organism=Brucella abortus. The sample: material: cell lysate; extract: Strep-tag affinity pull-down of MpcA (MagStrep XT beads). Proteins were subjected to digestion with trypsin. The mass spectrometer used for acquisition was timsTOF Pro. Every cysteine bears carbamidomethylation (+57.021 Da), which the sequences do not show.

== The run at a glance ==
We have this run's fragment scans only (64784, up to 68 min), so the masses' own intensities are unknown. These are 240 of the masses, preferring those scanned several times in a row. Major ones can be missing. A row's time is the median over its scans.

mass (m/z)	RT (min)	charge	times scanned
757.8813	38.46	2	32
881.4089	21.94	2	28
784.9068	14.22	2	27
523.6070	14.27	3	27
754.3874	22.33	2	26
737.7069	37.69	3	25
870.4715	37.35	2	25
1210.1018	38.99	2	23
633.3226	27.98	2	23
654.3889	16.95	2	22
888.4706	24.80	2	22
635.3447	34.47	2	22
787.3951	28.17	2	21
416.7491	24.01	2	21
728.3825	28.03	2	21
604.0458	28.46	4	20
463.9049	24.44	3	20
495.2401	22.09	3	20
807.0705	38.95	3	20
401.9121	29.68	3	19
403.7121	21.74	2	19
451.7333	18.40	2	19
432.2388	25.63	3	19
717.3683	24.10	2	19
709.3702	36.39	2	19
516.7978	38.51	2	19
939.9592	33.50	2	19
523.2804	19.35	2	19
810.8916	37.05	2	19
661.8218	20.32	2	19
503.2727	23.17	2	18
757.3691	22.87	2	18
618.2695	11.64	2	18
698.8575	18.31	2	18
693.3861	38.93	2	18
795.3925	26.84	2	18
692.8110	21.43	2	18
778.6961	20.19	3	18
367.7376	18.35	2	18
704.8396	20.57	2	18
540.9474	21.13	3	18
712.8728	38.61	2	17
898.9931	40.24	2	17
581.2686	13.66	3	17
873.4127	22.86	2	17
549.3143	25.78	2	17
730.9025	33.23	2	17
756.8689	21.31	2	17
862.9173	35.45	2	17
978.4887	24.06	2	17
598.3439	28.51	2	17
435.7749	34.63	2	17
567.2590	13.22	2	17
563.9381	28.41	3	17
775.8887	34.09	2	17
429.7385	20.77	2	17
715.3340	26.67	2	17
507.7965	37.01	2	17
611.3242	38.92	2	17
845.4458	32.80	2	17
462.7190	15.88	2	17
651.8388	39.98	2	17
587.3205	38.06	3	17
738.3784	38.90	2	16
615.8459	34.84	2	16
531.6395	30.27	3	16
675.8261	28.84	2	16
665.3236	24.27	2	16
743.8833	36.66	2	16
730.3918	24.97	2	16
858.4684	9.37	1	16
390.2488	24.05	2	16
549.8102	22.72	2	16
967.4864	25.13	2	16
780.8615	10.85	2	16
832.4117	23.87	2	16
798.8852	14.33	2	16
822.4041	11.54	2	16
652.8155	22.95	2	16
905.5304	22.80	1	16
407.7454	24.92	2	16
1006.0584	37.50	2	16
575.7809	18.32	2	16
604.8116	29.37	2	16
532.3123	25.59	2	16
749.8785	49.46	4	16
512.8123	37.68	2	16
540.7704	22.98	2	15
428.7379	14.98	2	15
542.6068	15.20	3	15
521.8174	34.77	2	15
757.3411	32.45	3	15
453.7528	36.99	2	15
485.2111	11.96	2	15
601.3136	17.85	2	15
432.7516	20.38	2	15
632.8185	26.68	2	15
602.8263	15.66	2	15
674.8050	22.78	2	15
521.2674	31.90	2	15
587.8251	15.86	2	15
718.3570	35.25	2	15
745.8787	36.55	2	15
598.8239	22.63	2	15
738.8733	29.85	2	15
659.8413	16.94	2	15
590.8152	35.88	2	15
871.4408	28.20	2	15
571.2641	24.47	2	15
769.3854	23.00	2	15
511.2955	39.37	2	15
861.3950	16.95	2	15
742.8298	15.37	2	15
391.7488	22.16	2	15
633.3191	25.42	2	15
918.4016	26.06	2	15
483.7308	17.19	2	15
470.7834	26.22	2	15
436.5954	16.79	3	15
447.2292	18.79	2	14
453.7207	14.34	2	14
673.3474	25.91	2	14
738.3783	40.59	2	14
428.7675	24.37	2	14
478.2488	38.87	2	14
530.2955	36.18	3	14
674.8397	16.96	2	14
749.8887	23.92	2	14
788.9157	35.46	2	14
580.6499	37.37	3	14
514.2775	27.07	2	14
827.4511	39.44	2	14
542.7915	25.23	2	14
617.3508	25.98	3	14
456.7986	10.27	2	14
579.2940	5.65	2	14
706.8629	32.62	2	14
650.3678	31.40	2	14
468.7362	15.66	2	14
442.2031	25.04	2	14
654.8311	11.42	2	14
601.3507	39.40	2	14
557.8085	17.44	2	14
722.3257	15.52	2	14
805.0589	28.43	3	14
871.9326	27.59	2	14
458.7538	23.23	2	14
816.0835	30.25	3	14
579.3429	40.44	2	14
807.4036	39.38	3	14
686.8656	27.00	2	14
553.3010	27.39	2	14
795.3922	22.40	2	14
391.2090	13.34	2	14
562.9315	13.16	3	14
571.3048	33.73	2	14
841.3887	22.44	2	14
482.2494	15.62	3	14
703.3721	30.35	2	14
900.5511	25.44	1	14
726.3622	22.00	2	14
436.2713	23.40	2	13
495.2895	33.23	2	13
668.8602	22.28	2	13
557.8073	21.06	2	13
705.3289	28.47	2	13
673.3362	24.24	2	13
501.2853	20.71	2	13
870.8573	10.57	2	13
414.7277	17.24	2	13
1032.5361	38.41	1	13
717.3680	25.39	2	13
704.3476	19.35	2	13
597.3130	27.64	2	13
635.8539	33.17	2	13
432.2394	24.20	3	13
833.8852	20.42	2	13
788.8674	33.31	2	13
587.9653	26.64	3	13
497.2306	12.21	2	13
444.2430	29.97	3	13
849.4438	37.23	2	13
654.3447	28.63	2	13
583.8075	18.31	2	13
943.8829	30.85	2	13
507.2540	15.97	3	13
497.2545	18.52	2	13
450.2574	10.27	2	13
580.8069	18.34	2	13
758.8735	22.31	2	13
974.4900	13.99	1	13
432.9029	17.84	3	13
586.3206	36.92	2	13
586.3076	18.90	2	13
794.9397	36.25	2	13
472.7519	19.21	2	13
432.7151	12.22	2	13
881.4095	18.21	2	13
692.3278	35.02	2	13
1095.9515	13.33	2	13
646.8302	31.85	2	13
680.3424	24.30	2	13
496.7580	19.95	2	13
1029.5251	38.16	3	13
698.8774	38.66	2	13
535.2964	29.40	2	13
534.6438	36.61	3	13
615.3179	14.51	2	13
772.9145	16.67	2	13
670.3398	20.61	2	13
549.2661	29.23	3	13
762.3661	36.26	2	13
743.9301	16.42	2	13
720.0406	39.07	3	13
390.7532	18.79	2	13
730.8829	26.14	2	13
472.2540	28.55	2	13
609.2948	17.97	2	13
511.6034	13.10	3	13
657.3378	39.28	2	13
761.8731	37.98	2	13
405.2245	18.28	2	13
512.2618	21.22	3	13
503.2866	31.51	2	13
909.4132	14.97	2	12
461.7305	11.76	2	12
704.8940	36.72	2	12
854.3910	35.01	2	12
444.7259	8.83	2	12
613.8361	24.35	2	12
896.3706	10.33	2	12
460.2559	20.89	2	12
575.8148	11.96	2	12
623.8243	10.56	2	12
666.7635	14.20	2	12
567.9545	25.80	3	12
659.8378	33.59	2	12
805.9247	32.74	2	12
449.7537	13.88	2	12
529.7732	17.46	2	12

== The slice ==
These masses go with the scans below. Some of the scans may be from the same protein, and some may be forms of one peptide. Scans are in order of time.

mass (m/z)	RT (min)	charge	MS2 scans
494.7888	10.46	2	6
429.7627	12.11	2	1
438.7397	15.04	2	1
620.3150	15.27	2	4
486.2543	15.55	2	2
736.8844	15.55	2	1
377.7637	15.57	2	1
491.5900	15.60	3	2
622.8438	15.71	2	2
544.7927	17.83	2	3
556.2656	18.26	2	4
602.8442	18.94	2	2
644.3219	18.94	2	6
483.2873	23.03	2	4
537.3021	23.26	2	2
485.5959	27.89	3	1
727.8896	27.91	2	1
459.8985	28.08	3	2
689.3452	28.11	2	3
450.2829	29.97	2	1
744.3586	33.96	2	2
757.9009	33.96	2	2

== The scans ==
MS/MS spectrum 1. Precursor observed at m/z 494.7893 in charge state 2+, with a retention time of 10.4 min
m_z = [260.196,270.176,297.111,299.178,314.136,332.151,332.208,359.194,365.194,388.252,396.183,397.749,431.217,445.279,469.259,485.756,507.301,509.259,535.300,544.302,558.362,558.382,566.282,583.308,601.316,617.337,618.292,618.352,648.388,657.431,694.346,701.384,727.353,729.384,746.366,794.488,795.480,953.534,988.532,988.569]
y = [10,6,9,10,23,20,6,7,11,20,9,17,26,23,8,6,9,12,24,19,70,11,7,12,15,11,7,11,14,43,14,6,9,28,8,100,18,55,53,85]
Call: GHHVIGQIK, probability 0.99
Peaks accounted for: y7 794.488; p 988.569; y5 558.362; y6 657.431; b7 729.384; b4 431.217; b3-H2O 314.136; y4 445.279; b3 332.151; y3 388.252; b5 544.302; y7++ 397.749; b6 601.316; b6-H2O 583.308; b7++ 365.194; y2 260.196; a7 701.384

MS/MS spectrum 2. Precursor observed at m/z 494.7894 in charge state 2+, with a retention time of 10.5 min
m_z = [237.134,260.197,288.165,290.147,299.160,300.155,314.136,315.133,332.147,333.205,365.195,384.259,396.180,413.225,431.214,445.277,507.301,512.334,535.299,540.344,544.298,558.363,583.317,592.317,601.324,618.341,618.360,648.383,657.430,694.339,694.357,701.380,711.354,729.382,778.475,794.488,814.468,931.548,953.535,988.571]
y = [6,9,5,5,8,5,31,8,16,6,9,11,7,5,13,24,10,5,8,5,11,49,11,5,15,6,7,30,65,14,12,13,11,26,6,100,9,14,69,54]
Same precursor as scan 1 and at about the same time. Recurring here: that scan's b6, b7, b7++, y2, y4, y5, y6 and y7.
Call: GHHVIGQIK, probability 0.99
Peaks accounted for: y7 794.488; y6 657.430; p 988.571; y5 558.363; b3-H2O 314.136; b7 729.382; y4 445.277; b3 332.147; b6 601.324; y8 931.548; a7 701.380; b4 431.214; b5 544.298; b6-H2O 583.317; b7++ 365.195; y2 260.197; internal HV 237.134; b8-NH3++ 413.225

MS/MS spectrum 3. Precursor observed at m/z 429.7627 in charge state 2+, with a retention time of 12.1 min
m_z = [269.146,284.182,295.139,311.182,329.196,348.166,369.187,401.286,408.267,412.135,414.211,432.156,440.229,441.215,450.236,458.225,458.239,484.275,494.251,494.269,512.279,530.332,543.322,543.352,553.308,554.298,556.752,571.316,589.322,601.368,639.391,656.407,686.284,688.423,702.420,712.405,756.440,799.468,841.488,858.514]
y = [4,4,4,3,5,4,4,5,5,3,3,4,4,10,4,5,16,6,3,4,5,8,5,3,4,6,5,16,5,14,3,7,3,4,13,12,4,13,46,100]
Call: RTAEILR, probability 0.99
Peaks accounted for: p 858.514; b5 571.316; b4 458.239; y5 601.368; y6 702.420; b4-NH3 441.215; y4 530.332; b5-NH3 554.298; y3 401.286; b3 329.196; b4-H2O 440.229; b5-H2O 553.308; b3-H2O 311.182

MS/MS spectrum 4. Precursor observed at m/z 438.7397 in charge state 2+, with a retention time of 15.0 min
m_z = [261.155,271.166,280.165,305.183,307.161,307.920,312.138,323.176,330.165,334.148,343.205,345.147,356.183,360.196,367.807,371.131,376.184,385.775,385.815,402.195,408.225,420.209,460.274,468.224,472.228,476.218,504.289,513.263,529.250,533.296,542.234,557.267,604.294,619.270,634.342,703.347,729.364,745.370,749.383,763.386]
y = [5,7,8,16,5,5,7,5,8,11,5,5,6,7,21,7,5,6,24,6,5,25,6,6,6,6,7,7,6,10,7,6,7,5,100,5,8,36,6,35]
Call: LETLDTGK, probability 0.99
Peaks accounted for: y6 634.342; y7-H2O 745.370; y7 763.386; y4 420.209; y3 305.183; y5 533.296; internal TLD 330.165

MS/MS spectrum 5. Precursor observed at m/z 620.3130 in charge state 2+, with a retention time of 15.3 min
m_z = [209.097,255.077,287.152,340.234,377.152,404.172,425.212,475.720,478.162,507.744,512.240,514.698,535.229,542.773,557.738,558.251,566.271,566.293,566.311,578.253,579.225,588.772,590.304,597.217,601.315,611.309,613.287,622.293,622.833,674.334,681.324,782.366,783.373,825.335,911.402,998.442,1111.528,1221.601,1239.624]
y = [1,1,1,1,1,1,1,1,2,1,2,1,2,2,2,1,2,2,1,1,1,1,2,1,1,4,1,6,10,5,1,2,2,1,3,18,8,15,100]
Call: KLSETDYVER, probability 0.99
Peaks accounted for: p 1239.624; y8 998.442; y9 1111.528; b6 674.334; p-H2O++ 611.309; y7 911.402; y4 566.293; y6 782.366; y5 681.324

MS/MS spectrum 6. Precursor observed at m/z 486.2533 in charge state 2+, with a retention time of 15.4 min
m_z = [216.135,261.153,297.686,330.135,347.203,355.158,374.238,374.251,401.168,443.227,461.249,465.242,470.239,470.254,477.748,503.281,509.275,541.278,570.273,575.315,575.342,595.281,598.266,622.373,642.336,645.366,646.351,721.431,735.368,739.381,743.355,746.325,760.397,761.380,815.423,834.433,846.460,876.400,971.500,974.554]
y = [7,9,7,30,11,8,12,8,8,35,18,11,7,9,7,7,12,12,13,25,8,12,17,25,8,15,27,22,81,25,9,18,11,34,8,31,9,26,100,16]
Call: HVTMELGGK, probability 0.99
Peaks accounted for: p 971.500; y7 735.368; y8 834.433; b5 598.266; y4 374.238; y3 261.153; y5 503.281

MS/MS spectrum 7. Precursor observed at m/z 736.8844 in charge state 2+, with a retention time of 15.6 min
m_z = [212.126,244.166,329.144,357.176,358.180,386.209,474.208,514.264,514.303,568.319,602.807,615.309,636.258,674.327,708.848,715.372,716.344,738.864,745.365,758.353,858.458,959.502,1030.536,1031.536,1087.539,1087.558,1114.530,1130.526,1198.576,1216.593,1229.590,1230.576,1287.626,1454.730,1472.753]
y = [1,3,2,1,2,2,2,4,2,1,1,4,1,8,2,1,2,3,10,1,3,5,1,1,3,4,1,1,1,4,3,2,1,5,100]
Call: GKAEGATLACGGGVPK, probability 0.99
Peaks accounted for: p 1472.753; y8 745.365; y7 674.327; y10 959.502; y13 1216.593; y12 1087.558; b6 514.264; b7 615.309; y2 244.166; y9 858.458; b14 1229.590; b4 386.209; internal AEGA 329.144; y6 514.303; y11 M+1 1031.536; b13 1130.526; y11 1030.536; y14 1287.626; y13-H2O 1198.576

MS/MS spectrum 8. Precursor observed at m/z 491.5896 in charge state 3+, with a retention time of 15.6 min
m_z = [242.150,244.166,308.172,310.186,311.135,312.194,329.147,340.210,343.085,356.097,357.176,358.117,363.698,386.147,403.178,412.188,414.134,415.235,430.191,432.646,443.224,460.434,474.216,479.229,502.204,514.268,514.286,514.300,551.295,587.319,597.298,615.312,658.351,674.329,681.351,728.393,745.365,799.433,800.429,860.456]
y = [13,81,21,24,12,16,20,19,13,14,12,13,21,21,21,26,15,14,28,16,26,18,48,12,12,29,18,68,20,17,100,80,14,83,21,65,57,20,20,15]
The same neutral mass as scan 7, at another charge and at about the same time. The peaks in common include that scan's b6, b7, y2, y6, y7 and y8.
Call: GKAEGATLACGGGVPK, probability 0.90
Peaks accounted for: b7-H2O 597.298; y7 674.329; y2 244.166; b7 615.312; y6 514.300; b8 728.393; y8 745.365; b6 514.268; b5 443.224; internal AEGA 329.147; b9 799.433; a7 587.319

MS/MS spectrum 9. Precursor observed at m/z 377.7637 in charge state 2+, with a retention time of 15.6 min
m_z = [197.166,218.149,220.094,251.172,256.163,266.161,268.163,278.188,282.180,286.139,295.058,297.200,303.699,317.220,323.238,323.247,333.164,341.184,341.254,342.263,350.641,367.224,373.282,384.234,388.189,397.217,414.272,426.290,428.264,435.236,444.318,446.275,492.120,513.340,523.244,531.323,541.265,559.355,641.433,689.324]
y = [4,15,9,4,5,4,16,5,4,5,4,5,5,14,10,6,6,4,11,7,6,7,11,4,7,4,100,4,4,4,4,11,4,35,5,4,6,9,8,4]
Call: LKVPVAK, probability 0.99
Peaks accounted for: y4 414.272; y5 513.340; internal PVA 268.163; y2 218.149; y3 317.220; b3 341.254; y6 641.433; b3-H2O 323.247

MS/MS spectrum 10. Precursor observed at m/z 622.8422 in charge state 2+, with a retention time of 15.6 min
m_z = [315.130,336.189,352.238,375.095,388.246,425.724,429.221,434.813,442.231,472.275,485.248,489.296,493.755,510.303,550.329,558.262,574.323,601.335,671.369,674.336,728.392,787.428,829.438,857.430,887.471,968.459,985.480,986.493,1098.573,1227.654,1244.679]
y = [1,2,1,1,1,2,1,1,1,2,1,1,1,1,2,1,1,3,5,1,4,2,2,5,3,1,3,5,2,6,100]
Call: RIMAQAGEQLK, probability 0.99
Peaks accounted for: p 1244.679; b8 857.430; b6 671.369; b7 728.392; b10 1098.573; b4 472.275; b6++ 336.189; a8 829.438; y5 574.323; b8++ 429.221; b9-NH3 968.459

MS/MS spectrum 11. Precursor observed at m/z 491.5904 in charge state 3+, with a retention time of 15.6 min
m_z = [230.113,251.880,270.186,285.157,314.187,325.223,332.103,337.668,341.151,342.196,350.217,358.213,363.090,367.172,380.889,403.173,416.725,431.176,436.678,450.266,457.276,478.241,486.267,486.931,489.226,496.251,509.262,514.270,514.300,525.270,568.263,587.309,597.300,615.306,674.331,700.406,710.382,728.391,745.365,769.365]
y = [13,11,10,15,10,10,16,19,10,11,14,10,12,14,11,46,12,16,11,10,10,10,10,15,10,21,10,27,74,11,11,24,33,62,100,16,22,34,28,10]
The same precursor as scan 8 and at about the same time. The peaks in common include scan 8's b6, b7, b8, y6, y7 and y8.
Call: GKAEGATLACGGGVPK, probability 0.90
Peaks accounted for: y7 674.331; y6 514.300; b7 615.306; b8 728.391; b7-H2O 597.300; y8 745.365; b6 514.270; b8-H2O 710.382; b6-H2O 496.251; y7++ 337.668; internal CGGG 332.103; internal GAT 230.113; y3-H2O 325.223; y5 457.276; a6 486.267

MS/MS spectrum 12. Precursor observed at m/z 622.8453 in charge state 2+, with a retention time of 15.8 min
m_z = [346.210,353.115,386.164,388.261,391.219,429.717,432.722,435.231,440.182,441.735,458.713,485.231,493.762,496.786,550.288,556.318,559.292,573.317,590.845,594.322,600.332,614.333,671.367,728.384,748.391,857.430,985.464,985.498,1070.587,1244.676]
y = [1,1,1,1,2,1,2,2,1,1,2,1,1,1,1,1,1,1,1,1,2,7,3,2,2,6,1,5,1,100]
The same precursor as scan 10 and at about the same time. Recurring here: that scan's b6, b7 and b8.
Call: RIMAQAGEQLK, probability 0.99
Peaks accounted for: p 1244.676; p-NH3++ 614.333; b8 857.430; b9 985.498; b6 671.367; b5 600.332; b7 728.384; y5-H2O 556.318; y3 388.261; y10-H2O 1070.587

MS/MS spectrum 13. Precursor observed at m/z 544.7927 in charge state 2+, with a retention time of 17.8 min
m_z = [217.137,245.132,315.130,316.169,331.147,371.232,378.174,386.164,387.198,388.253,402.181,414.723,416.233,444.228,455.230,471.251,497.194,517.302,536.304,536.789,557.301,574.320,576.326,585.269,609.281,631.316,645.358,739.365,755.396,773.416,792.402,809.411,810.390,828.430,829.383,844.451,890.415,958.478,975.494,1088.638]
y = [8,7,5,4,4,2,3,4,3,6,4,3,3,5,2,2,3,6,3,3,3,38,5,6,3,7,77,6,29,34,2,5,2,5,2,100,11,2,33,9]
Against scan 12, the neutral mass is about 156.11 Da lighter. Recurring here: that scan's y3. Moved by the same mass: that scan's b5 to 444.228 (b4 here), b9 to 829.383 (b8 here).
Call: IMAQAGEQLK, probability 0.99
Peaks accounted for: y8 844.451; y6 645.358; y5 574.320; y7 773.416; y9 975.494; a2 217.137; b2 245.132; y3 388.253; y4 517.302; b4 444.228; internal GEQ 315.130; b3 316.169; internal MAQA 402.181; internal QAGE 386.164; a4 416.233; y3-NH3 371.232; b8 829.383

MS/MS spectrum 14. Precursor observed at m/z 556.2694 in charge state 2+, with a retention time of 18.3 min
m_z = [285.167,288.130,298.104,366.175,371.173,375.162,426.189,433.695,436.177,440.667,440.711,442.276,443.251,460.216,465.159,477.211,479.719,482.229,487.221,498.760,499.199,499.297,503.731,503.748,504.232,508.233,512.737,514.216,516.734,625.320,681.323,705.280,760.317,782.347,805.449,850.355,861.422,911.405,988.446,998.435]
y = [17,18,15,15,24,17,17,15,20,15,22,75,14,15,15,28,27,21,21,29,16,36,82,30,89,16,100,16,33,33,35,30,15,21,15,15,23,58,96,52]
Compared with scan 5, this peptide measures about 128.09 Da lighter. The peaks in common include scan 5's y5, y7 and y8.
Call: LSETDYVER, probability 0.90
Peaks accounted for: y7 911.405; y8 998.435; y5 681.323

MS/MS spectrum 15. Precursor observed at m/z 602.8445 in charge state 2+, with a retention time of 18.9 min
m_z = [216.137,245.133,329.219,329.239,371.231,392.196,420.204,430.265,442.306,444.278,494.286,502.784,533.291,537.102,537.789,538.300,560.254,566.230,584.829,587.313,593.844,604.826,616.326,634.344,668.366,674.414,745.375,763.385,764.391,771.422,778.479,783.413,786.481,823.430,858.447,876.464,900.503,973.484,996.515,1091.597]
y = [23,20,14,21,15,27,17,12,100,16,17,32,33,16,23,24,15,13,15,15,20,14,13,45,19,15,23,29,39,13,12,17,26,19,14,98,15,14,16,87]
Against scan 4, this peptide measures about 328.21 Da heavier. Shared peaks include scan 4's y4, y5, y6 and y7.
Call: LSKLETLDTGK, probability 0.99
Peaks accounted for: b4 442.306; y8 876.464; y10 1091.597; y6 634.344; y5 533.291; y9++ 502.784; y7 763.385; y10-NH3++ 537.789; y7-H2O 745.375; p-H2O++ 593.844; y4 420.204; b8 900.503; internal KLE 371.231; b3 329.219; y8-H2O 858.447; y6-H2O 616.326

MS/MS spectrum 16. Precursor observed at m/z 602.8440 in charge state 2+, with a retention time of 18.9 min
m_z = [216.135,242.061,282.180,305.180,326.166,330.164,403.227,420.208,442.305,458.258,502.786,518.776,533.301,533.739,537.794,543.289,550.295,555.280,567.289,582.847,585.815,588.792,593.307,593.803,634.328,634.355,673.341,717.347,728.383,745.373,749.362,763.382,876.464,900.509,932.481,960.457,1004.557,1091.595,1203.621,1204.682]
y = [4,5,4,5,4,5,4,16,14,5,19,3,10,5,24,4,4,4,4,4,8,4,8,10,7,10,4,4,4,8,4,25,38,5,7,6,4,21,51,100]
The same precursor as scan 15 and at about the same time. Shared peaks include that scan's b4, b8, y4, y5, y7, y8, y9++ and y10.
Call: LSKLETLDTGK, probability 0.99
Peaks accounted for: p 1204.682; y8 876.464; y7 763.382; y10-NH3++ 537.794; y10 1091.595; y9++ 502.786; y4 420.208; b4 442.305; y5 533.301; y7-H2O 745.373; y6 634.328; internal TLD 330.164; b8 900.509; internal SKLE 458.258; y3 305.180; y9 1004.557; internal SK 216.135

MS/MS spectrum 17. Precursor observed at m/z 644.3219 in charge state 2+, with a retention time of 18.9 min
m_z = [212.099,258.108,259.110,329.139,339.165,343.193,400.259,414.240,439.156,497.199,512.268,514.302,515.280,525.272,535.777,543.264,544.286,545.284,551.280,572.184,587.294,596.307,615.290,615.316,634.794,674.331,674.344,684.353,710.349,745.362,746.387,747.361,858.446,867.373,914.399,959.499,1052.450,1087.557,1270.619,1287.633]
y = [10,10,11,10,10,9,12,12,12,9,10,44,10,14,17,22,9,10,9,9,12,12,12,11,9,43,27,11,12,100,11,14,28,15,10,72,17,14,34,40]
Relative to scan 8, this peptide measures about 185.12 Da lighter. Recurring here: scan 8's y6, y7 and y8. Moved by the same mass: that scan's b5 to 258.108 (b3 here).
Call: AEGATLACGGGVPK, probability 0.99
Peaks accounted for: y8 745.362; y10 959.499; y6 514.302; y7 674.331; p 1287.633; y9 858.446; y12-NH3++ 535.777; y12 1087.557; b6-H2O 525.272; y4 400.259; b7-H2O 596.307; b3 258.108; y12++ 544.286

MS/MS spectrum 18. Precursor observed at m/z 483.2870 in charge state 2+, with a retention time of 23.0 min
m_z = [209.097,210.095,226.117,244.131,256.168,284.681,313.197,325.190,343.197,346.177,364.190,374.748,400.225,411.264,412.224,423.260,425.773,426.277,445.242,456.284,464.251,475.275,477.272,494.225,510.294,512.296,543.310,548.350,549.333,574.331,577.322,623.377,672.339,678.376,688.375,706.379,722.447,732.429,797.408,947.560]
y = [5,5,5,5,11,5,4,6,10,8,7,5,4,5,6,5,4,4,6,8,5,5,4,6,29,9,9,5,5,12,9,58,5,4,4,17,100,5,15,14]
Call: DKVLSYIK, probability 0.99
Peaks accounted for: y6 722.447; y5 623.377; y4 510.294; b6 706.379; b3 343.197; b5 543.310; b4 456.284; internal LSY-H2O 346.177; internal LSY 364.190; b3-H2O 325.190; b2-H2O 226.117; b2 244.131; y3 423.260; y7++ M+1 426.277; internal LSYI 477.272; b6-H2O 688.375; y7++ 425.773

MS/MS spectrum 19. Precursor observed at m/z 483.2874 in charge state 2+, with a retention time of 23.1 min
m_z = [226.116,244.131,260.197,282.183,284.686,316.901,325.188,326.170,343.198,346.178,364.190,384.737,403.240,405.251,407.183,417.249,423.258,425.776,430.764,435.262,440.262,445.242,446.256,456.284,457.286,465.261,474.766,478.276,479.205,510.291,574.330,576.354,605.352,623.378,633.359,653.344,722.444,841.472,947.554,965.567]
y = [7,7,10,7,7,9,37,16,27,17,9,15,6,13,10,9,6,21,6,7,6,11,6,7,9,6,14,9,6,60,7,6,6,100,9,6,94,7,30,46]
Same precursor as scan 18 and at about the same time. Shared peaks include that scan's b2, b3, b4, y3, y4, y5, y6 and y7++.
Call: DKVLSYIK, probability 0.99
Peaks accounted for: y5 623.378; y6 722.444; y4 510.291; p 965.567; b3-H2O 325.188; b3 343.198; y7++ 425.776; b3-NH3 326.170; p-NH3++ 474.766; y3-H2O 405.251; y2 260.197; b2 244.131; b2-H2O 226.116; b4 456.284; y3 423.258

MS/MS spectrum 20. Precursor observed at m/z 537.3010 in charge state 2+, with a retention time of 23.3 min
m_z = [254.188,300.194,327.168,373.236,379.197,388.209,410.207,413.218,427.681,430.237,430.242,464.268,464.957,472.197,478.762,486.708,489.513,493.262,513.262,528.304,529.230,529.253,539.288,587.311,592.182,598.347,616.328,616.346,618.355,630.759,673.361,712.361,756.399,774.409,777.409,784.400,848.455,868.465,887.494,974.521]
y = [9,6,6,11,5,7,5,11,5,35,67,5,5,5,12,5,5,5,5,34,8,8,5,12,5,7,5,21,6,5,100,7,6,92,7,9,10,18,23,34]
Call: VSLTGSVPTGR, probability 0.99
Peaks accounted for: y7 673.361; y8 774.409; y4 430.242; p-H2O++ 528.304; y10 974.521; y9 887.494; y6 616.346; y10-H2O++ 478.762; y4-NH3 413.218; y8-H2O 756.399; b3 300.194; y8-NH3++ 379.197

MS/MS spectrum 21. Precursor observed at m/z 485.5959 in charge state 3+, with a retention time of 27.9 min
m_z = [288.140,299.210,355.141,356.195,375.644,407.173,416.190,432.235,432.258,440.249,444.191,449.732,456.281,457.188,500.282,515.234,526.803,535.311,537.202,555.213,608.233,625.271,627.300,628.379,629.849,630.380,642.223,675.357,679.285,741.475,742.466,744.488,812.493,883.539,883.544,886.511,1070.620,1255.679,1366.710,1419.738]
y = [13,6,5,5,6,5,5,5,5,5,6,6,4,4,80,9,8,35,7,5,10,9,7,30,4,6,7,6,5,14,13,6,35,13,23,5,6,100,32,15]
Call: AQGEWAALKPVER, probability 0.99
Peaks accounted for: y11 1255.679; y4 500.282; y9++ 535.311; y7 812.493; y12-NH3 1366.710; y5 628.379; y8 883.539; b6-H2O 625.271; y9-NH3++ 526.803; internal GEWA 444.191; b5-NH3 555.213

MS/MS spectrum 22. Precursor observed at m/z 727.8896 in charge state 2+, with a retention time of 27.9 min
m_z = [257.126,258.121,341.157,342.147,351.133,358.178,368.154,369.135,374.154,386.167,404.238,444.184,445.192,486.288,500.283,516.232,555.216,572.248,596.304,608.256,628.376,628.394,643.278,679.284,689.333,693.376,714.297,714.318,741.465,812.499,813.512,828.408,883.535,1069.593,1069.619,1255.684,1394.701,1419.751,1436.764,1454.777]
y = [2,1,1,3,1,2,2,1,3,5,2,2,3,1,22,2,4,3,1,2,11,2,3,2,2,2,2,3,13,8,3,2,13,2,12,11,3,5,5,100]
The same neutral mass as scan 21, in a different charge state and at about the same time. Recurring here: scan 21's y4, y5, y7, y8 and y11.
Call: AQGEWAALKPVER, probability 0.99
Peaks accounted for: p 1454.777; y4 500.283; y8 883.535; y6 741.465; y9 1069.619; y5 628.376; y11 1255.684; y7 812.499; b4 386.167; b5-NH3 555.216; b6 643.278; b5 572.248; b7 714.318; b3 257.126; internal GEWA 444.184; b4-H2O 368.154; b4-NH3 369.135

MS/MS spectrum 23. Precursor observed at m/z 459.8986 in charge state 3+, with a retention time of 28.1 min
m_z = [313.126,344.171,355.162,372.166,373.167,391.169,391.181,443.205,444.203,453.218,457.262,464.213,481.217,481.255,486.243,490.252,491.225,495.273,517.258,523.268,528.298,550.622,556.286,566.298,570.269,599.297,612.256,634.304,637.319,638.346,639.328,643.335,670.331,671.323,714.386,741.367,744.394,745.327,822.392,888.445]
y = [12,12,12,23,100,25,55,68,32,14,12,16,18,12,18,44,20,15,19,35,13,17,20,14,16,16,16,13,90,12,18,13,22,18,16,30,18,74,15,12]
Call: ASHFIGGAFVEDK, probability 0.99
Peaks accounted for: y3-H2O 373.167; y5 637.319; b4 443.205; y3 391.181; y4 490.252; b8 741.367; internal SHF 372.166; b7 670.331; b5 556.286; y8 822.392; b9 888.445

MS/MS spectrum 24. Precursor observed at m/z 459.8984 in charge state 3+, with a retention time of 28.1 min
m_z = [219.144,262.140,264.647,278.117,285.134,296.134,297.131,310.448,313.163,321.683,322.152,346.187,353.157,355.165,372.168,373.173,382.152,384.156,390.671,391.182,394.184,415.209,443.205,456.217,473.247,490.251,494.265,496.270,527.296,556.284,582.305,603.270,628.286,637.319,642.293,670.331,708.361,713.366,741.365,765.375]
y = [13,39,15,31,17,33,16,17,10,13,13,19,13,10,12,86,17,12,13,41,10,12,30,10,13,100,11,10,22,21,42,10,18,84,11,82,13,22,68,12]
Same precursor as scan 23 and at about the same time. Recurring here: that scan's b4, b5, b7, b8, y3, y4 and y5.
Call: ASHFIGGAFVEDK, probability 0.99
Peaks accounted for: y4 490.251; y3-H2O 373.173; y5 637.319; b7 670.331; b8 741.365; y3 391.182; y2 262.140; b3 296.134; b4 443.205; b5 556.284; internal HF 285.134; y6 708.361; internal SHF 372.168; y7 765.375; a4 415.209

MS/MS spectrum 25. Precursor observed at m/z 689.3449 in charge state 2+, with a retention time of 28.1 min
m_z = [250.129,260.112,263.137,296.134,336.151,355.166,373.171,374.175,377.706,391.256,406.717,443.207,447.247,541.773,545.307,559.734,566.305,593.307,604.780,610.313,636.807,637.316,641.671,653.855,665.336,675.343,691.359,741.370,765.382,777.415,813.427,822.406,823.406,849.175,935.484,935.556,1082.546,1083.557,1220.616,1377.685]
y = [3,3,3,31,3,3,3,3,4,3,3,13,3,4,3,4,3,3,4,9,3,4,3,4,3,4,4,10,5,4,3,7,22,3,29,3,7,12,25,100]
Same neutral mass as scan 23, in a different charge state and at about the same time. Shared peaks include scan 23's b4, b8, y5 and y8.
Call: ASHFIGGAFVEDK, probability 0.99
Peaks accounted for: p 1377.685; b3 296.134; y9 935.484; b4 443.207; b8 741.370; y11++ 610.313; y10 1082.546; y8 822.406; y7 765.382; y5 637.316; y10++ 541.773; y3-H2O 373.171

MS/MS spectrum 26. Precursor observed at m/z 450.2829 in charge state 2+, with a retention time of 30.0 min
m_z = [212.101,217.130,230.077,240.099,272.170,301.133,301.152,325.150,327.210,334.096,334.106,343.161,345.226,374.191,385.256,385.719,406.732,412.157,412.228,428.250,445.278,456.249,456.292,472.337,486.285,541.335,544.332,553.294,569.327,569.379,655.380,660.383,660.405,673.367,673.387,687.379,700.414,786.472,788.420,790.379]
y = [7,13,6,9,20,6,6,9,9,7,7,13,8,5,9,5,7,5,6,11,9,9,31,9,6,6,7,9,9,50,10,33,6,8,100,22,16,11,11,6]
Call: LIEVNLAK, probability 0.98
Peaks accounted for: y6 673.387; internal EVN 343.161; y7 786.472; y4-NH3 428.250; y6-H2O 655.380; b5 569.327; internal IEVN 456.249; internal EVN-H2O 325.150; y4 445.278; a5 541.335

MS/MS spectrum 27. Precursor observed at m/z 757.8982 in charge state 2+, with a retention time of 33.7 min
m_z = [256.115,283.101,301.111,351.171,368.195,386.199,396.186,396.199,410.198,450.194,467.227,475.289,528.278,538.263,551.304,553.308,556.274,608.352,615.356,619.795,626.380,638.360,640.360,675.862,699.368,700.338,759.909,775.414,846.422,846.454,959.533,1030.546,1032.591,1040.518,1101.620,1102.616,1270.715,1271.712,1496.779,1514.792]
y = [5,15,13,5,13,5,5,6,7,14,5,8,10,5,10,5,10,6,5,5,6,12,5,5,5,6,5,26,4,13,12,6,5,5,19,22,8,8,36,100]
Call: ENGIAALAHYSQIK, probability 0.99
Peaks accounted for: p 1514.792; y6 775.414; y10 M+1 1102.616; y10 1101.620; b3-H2O 283.101; b3 301.111; y7 846.454; y5 638.360; y8 959.533; y10++ 551.304; b6 556.274; a6 528.278; y12 1271.712; y4 475.289; b4-H2O 396.186; b6-H2O 538.263; b12-NH3++ 619.795; b10 1040.518; b5-H2O 467.227

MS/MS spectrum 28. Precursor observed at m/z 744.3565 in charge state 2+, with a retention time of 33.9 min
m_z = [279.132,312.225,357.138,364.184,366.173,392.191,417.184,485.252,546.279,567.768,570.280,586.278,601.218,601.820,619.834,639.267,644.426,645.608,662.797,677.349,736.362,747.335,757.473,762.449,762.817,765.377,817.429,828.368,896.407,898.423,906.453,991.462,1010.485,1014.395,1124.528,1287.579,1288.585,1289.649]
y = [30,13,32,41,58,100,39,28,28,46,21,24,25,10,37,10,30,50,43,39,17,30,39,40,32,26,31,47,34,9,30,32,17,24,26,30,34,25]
Call: TVYVEMGKVDSPY, probability 0.90
Peaks accounted for: b3 364.184; y8 896.407; y11 M+1 1288.585; y2 279.132; y11 1287.579; y7 765.377; y10 1124.528

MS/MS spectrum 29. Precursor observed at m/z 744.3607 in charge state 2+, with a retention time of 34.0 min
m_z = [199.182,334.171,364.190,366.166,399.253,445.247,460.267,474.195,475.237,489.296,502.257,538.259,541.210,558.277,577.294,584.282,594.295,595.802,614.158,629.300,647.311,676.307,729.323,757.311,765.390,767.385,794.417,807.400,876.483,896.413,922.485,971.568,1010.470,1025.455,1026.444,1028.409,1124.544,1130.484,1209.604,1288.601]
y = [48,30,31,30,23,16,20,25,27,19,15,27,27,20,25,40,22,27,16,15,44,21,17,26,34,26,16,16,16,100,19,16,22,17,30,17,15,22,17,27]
The same precursor as scan 28 and at about the same time. Shared peaks include scan 28's b3, y7, y8 and y10.
Call: TVYVEMGKVDSPY, probability 0.99
Peaks accounted for: y8 896.413; y7 765.390; b3 364.190; y3 366.166; b12-H2O 1288.601; y9 1025.455; b11 1209.604; b4-H2O 445.247; y10 1124.544

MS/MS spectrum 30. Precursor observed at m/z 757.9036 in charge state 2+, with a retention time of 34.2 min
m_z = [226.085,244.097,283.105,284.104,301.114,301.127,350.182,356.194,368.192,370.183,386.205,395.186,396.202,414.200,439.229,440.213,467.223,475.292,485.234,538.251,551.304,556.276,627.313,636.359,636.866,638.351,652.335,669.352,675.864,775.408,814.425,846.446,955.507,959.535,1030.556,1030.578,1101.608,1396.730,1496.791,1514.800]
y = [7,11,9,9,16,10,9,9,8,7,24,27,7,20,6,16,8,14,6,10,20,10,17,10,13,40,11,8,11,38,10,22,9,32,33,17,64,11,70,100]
The same precursor as scan 27. Shared peaks include scan 27's b6, y4, y5, y6, y7, y8, y10 and y10++.
Call: ENGIAALAHYSQIK, probability 0.99
Peaks accounted for: p 1514.800; y10 1101.608; y5 638.351; y6 775.408; y8 959.535; a4 386.205; y7 846.446; b4 414.200; y10++ 551.304; y9 1030.578; b3 301.114; y4 475.292; y12++ M+1 636.866; b7-NH3 652.335; b2 244.097; y12++ 636.359; internal HY 301.127; b6 556.276; b3-H2O 283.105; internal NGIA 356.194; b7 669.352; b5-H2O 467.223; b2-H2O 226.085; b9++ 439.229; b5 485.234

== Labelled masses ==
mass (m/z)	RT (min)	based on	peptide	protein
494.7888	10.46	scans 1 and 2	GHHVIGQIK	betB
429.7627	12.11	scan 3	RTAEILR	betB
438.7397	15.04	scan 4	LETLDTGK	betB
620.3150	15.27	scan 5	KLSETDYVER	Hypothetical transcriptional regulator (Q57BB6)
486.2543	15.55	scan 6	HVTMELGGK	betB
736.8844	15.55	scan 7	GKAEGATLACGGGVPK	betB
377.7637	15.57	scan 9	LKVPVAK	Hypothetical transcriptional regulator (Q57BB6)
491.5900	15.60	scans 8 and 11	GKAEGATLACGGGVPK	betB
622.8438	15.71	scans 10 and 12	RIMAQAGEQLK	betB
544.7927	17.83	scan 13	IMAQAGEQLK	betB
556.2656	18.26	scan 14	LSETDYVER	Hypothetical transcriptional regulator (Q57BB6)
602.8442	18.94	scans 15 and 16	LSKLETLDTGK	betB
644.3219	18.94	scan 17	AEGATLACGGGVPK	betB
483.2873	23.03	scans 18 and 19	DKVLSYIK	betB
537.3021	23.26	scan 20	VSLTGSVPTGR	betB
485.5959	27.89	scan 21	AQGEWAALKPVER	betB
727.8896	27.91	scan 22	AQGEWAALKPVER	betB
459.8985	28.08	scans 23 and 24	ASHFIGGAFVEDK	betB
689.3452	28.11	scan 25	ASHFIGGAFVEDK	betB
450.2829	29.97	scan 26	LIEVNLAK	Hypothetical transcriptional regulator (Q57BB6)
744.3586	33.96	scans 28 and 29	TVYVEMGKVDSPY	betB
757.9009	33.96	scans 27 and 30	ENGIAALAHYSQIK	betB

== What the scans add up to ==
- Scans 1, 2, 3, 4, 6, 7, 8, 10, 11, 12, 13, 15, 16, 17, 18, 19, 20, 21, 22, 23, 24, 25, 27, 28, 29 and 30: 15 peptides of Betaine aldehyde dehydrogenase (betB, Q57EI0). These scans cover residues 7-19, 56-68, 74-80, 86-96, 223-253, 332-339, 341-356, 424-432 and 461-487 of its 487 residues.
- Scans 5, 9, 14 and 26: 4 peptides of Hypothetical transcriptional regulator (BruAb1_1750, Q57BB6). These scans cover residues 61-67, 75-84 and 168-175 of its 194 residues.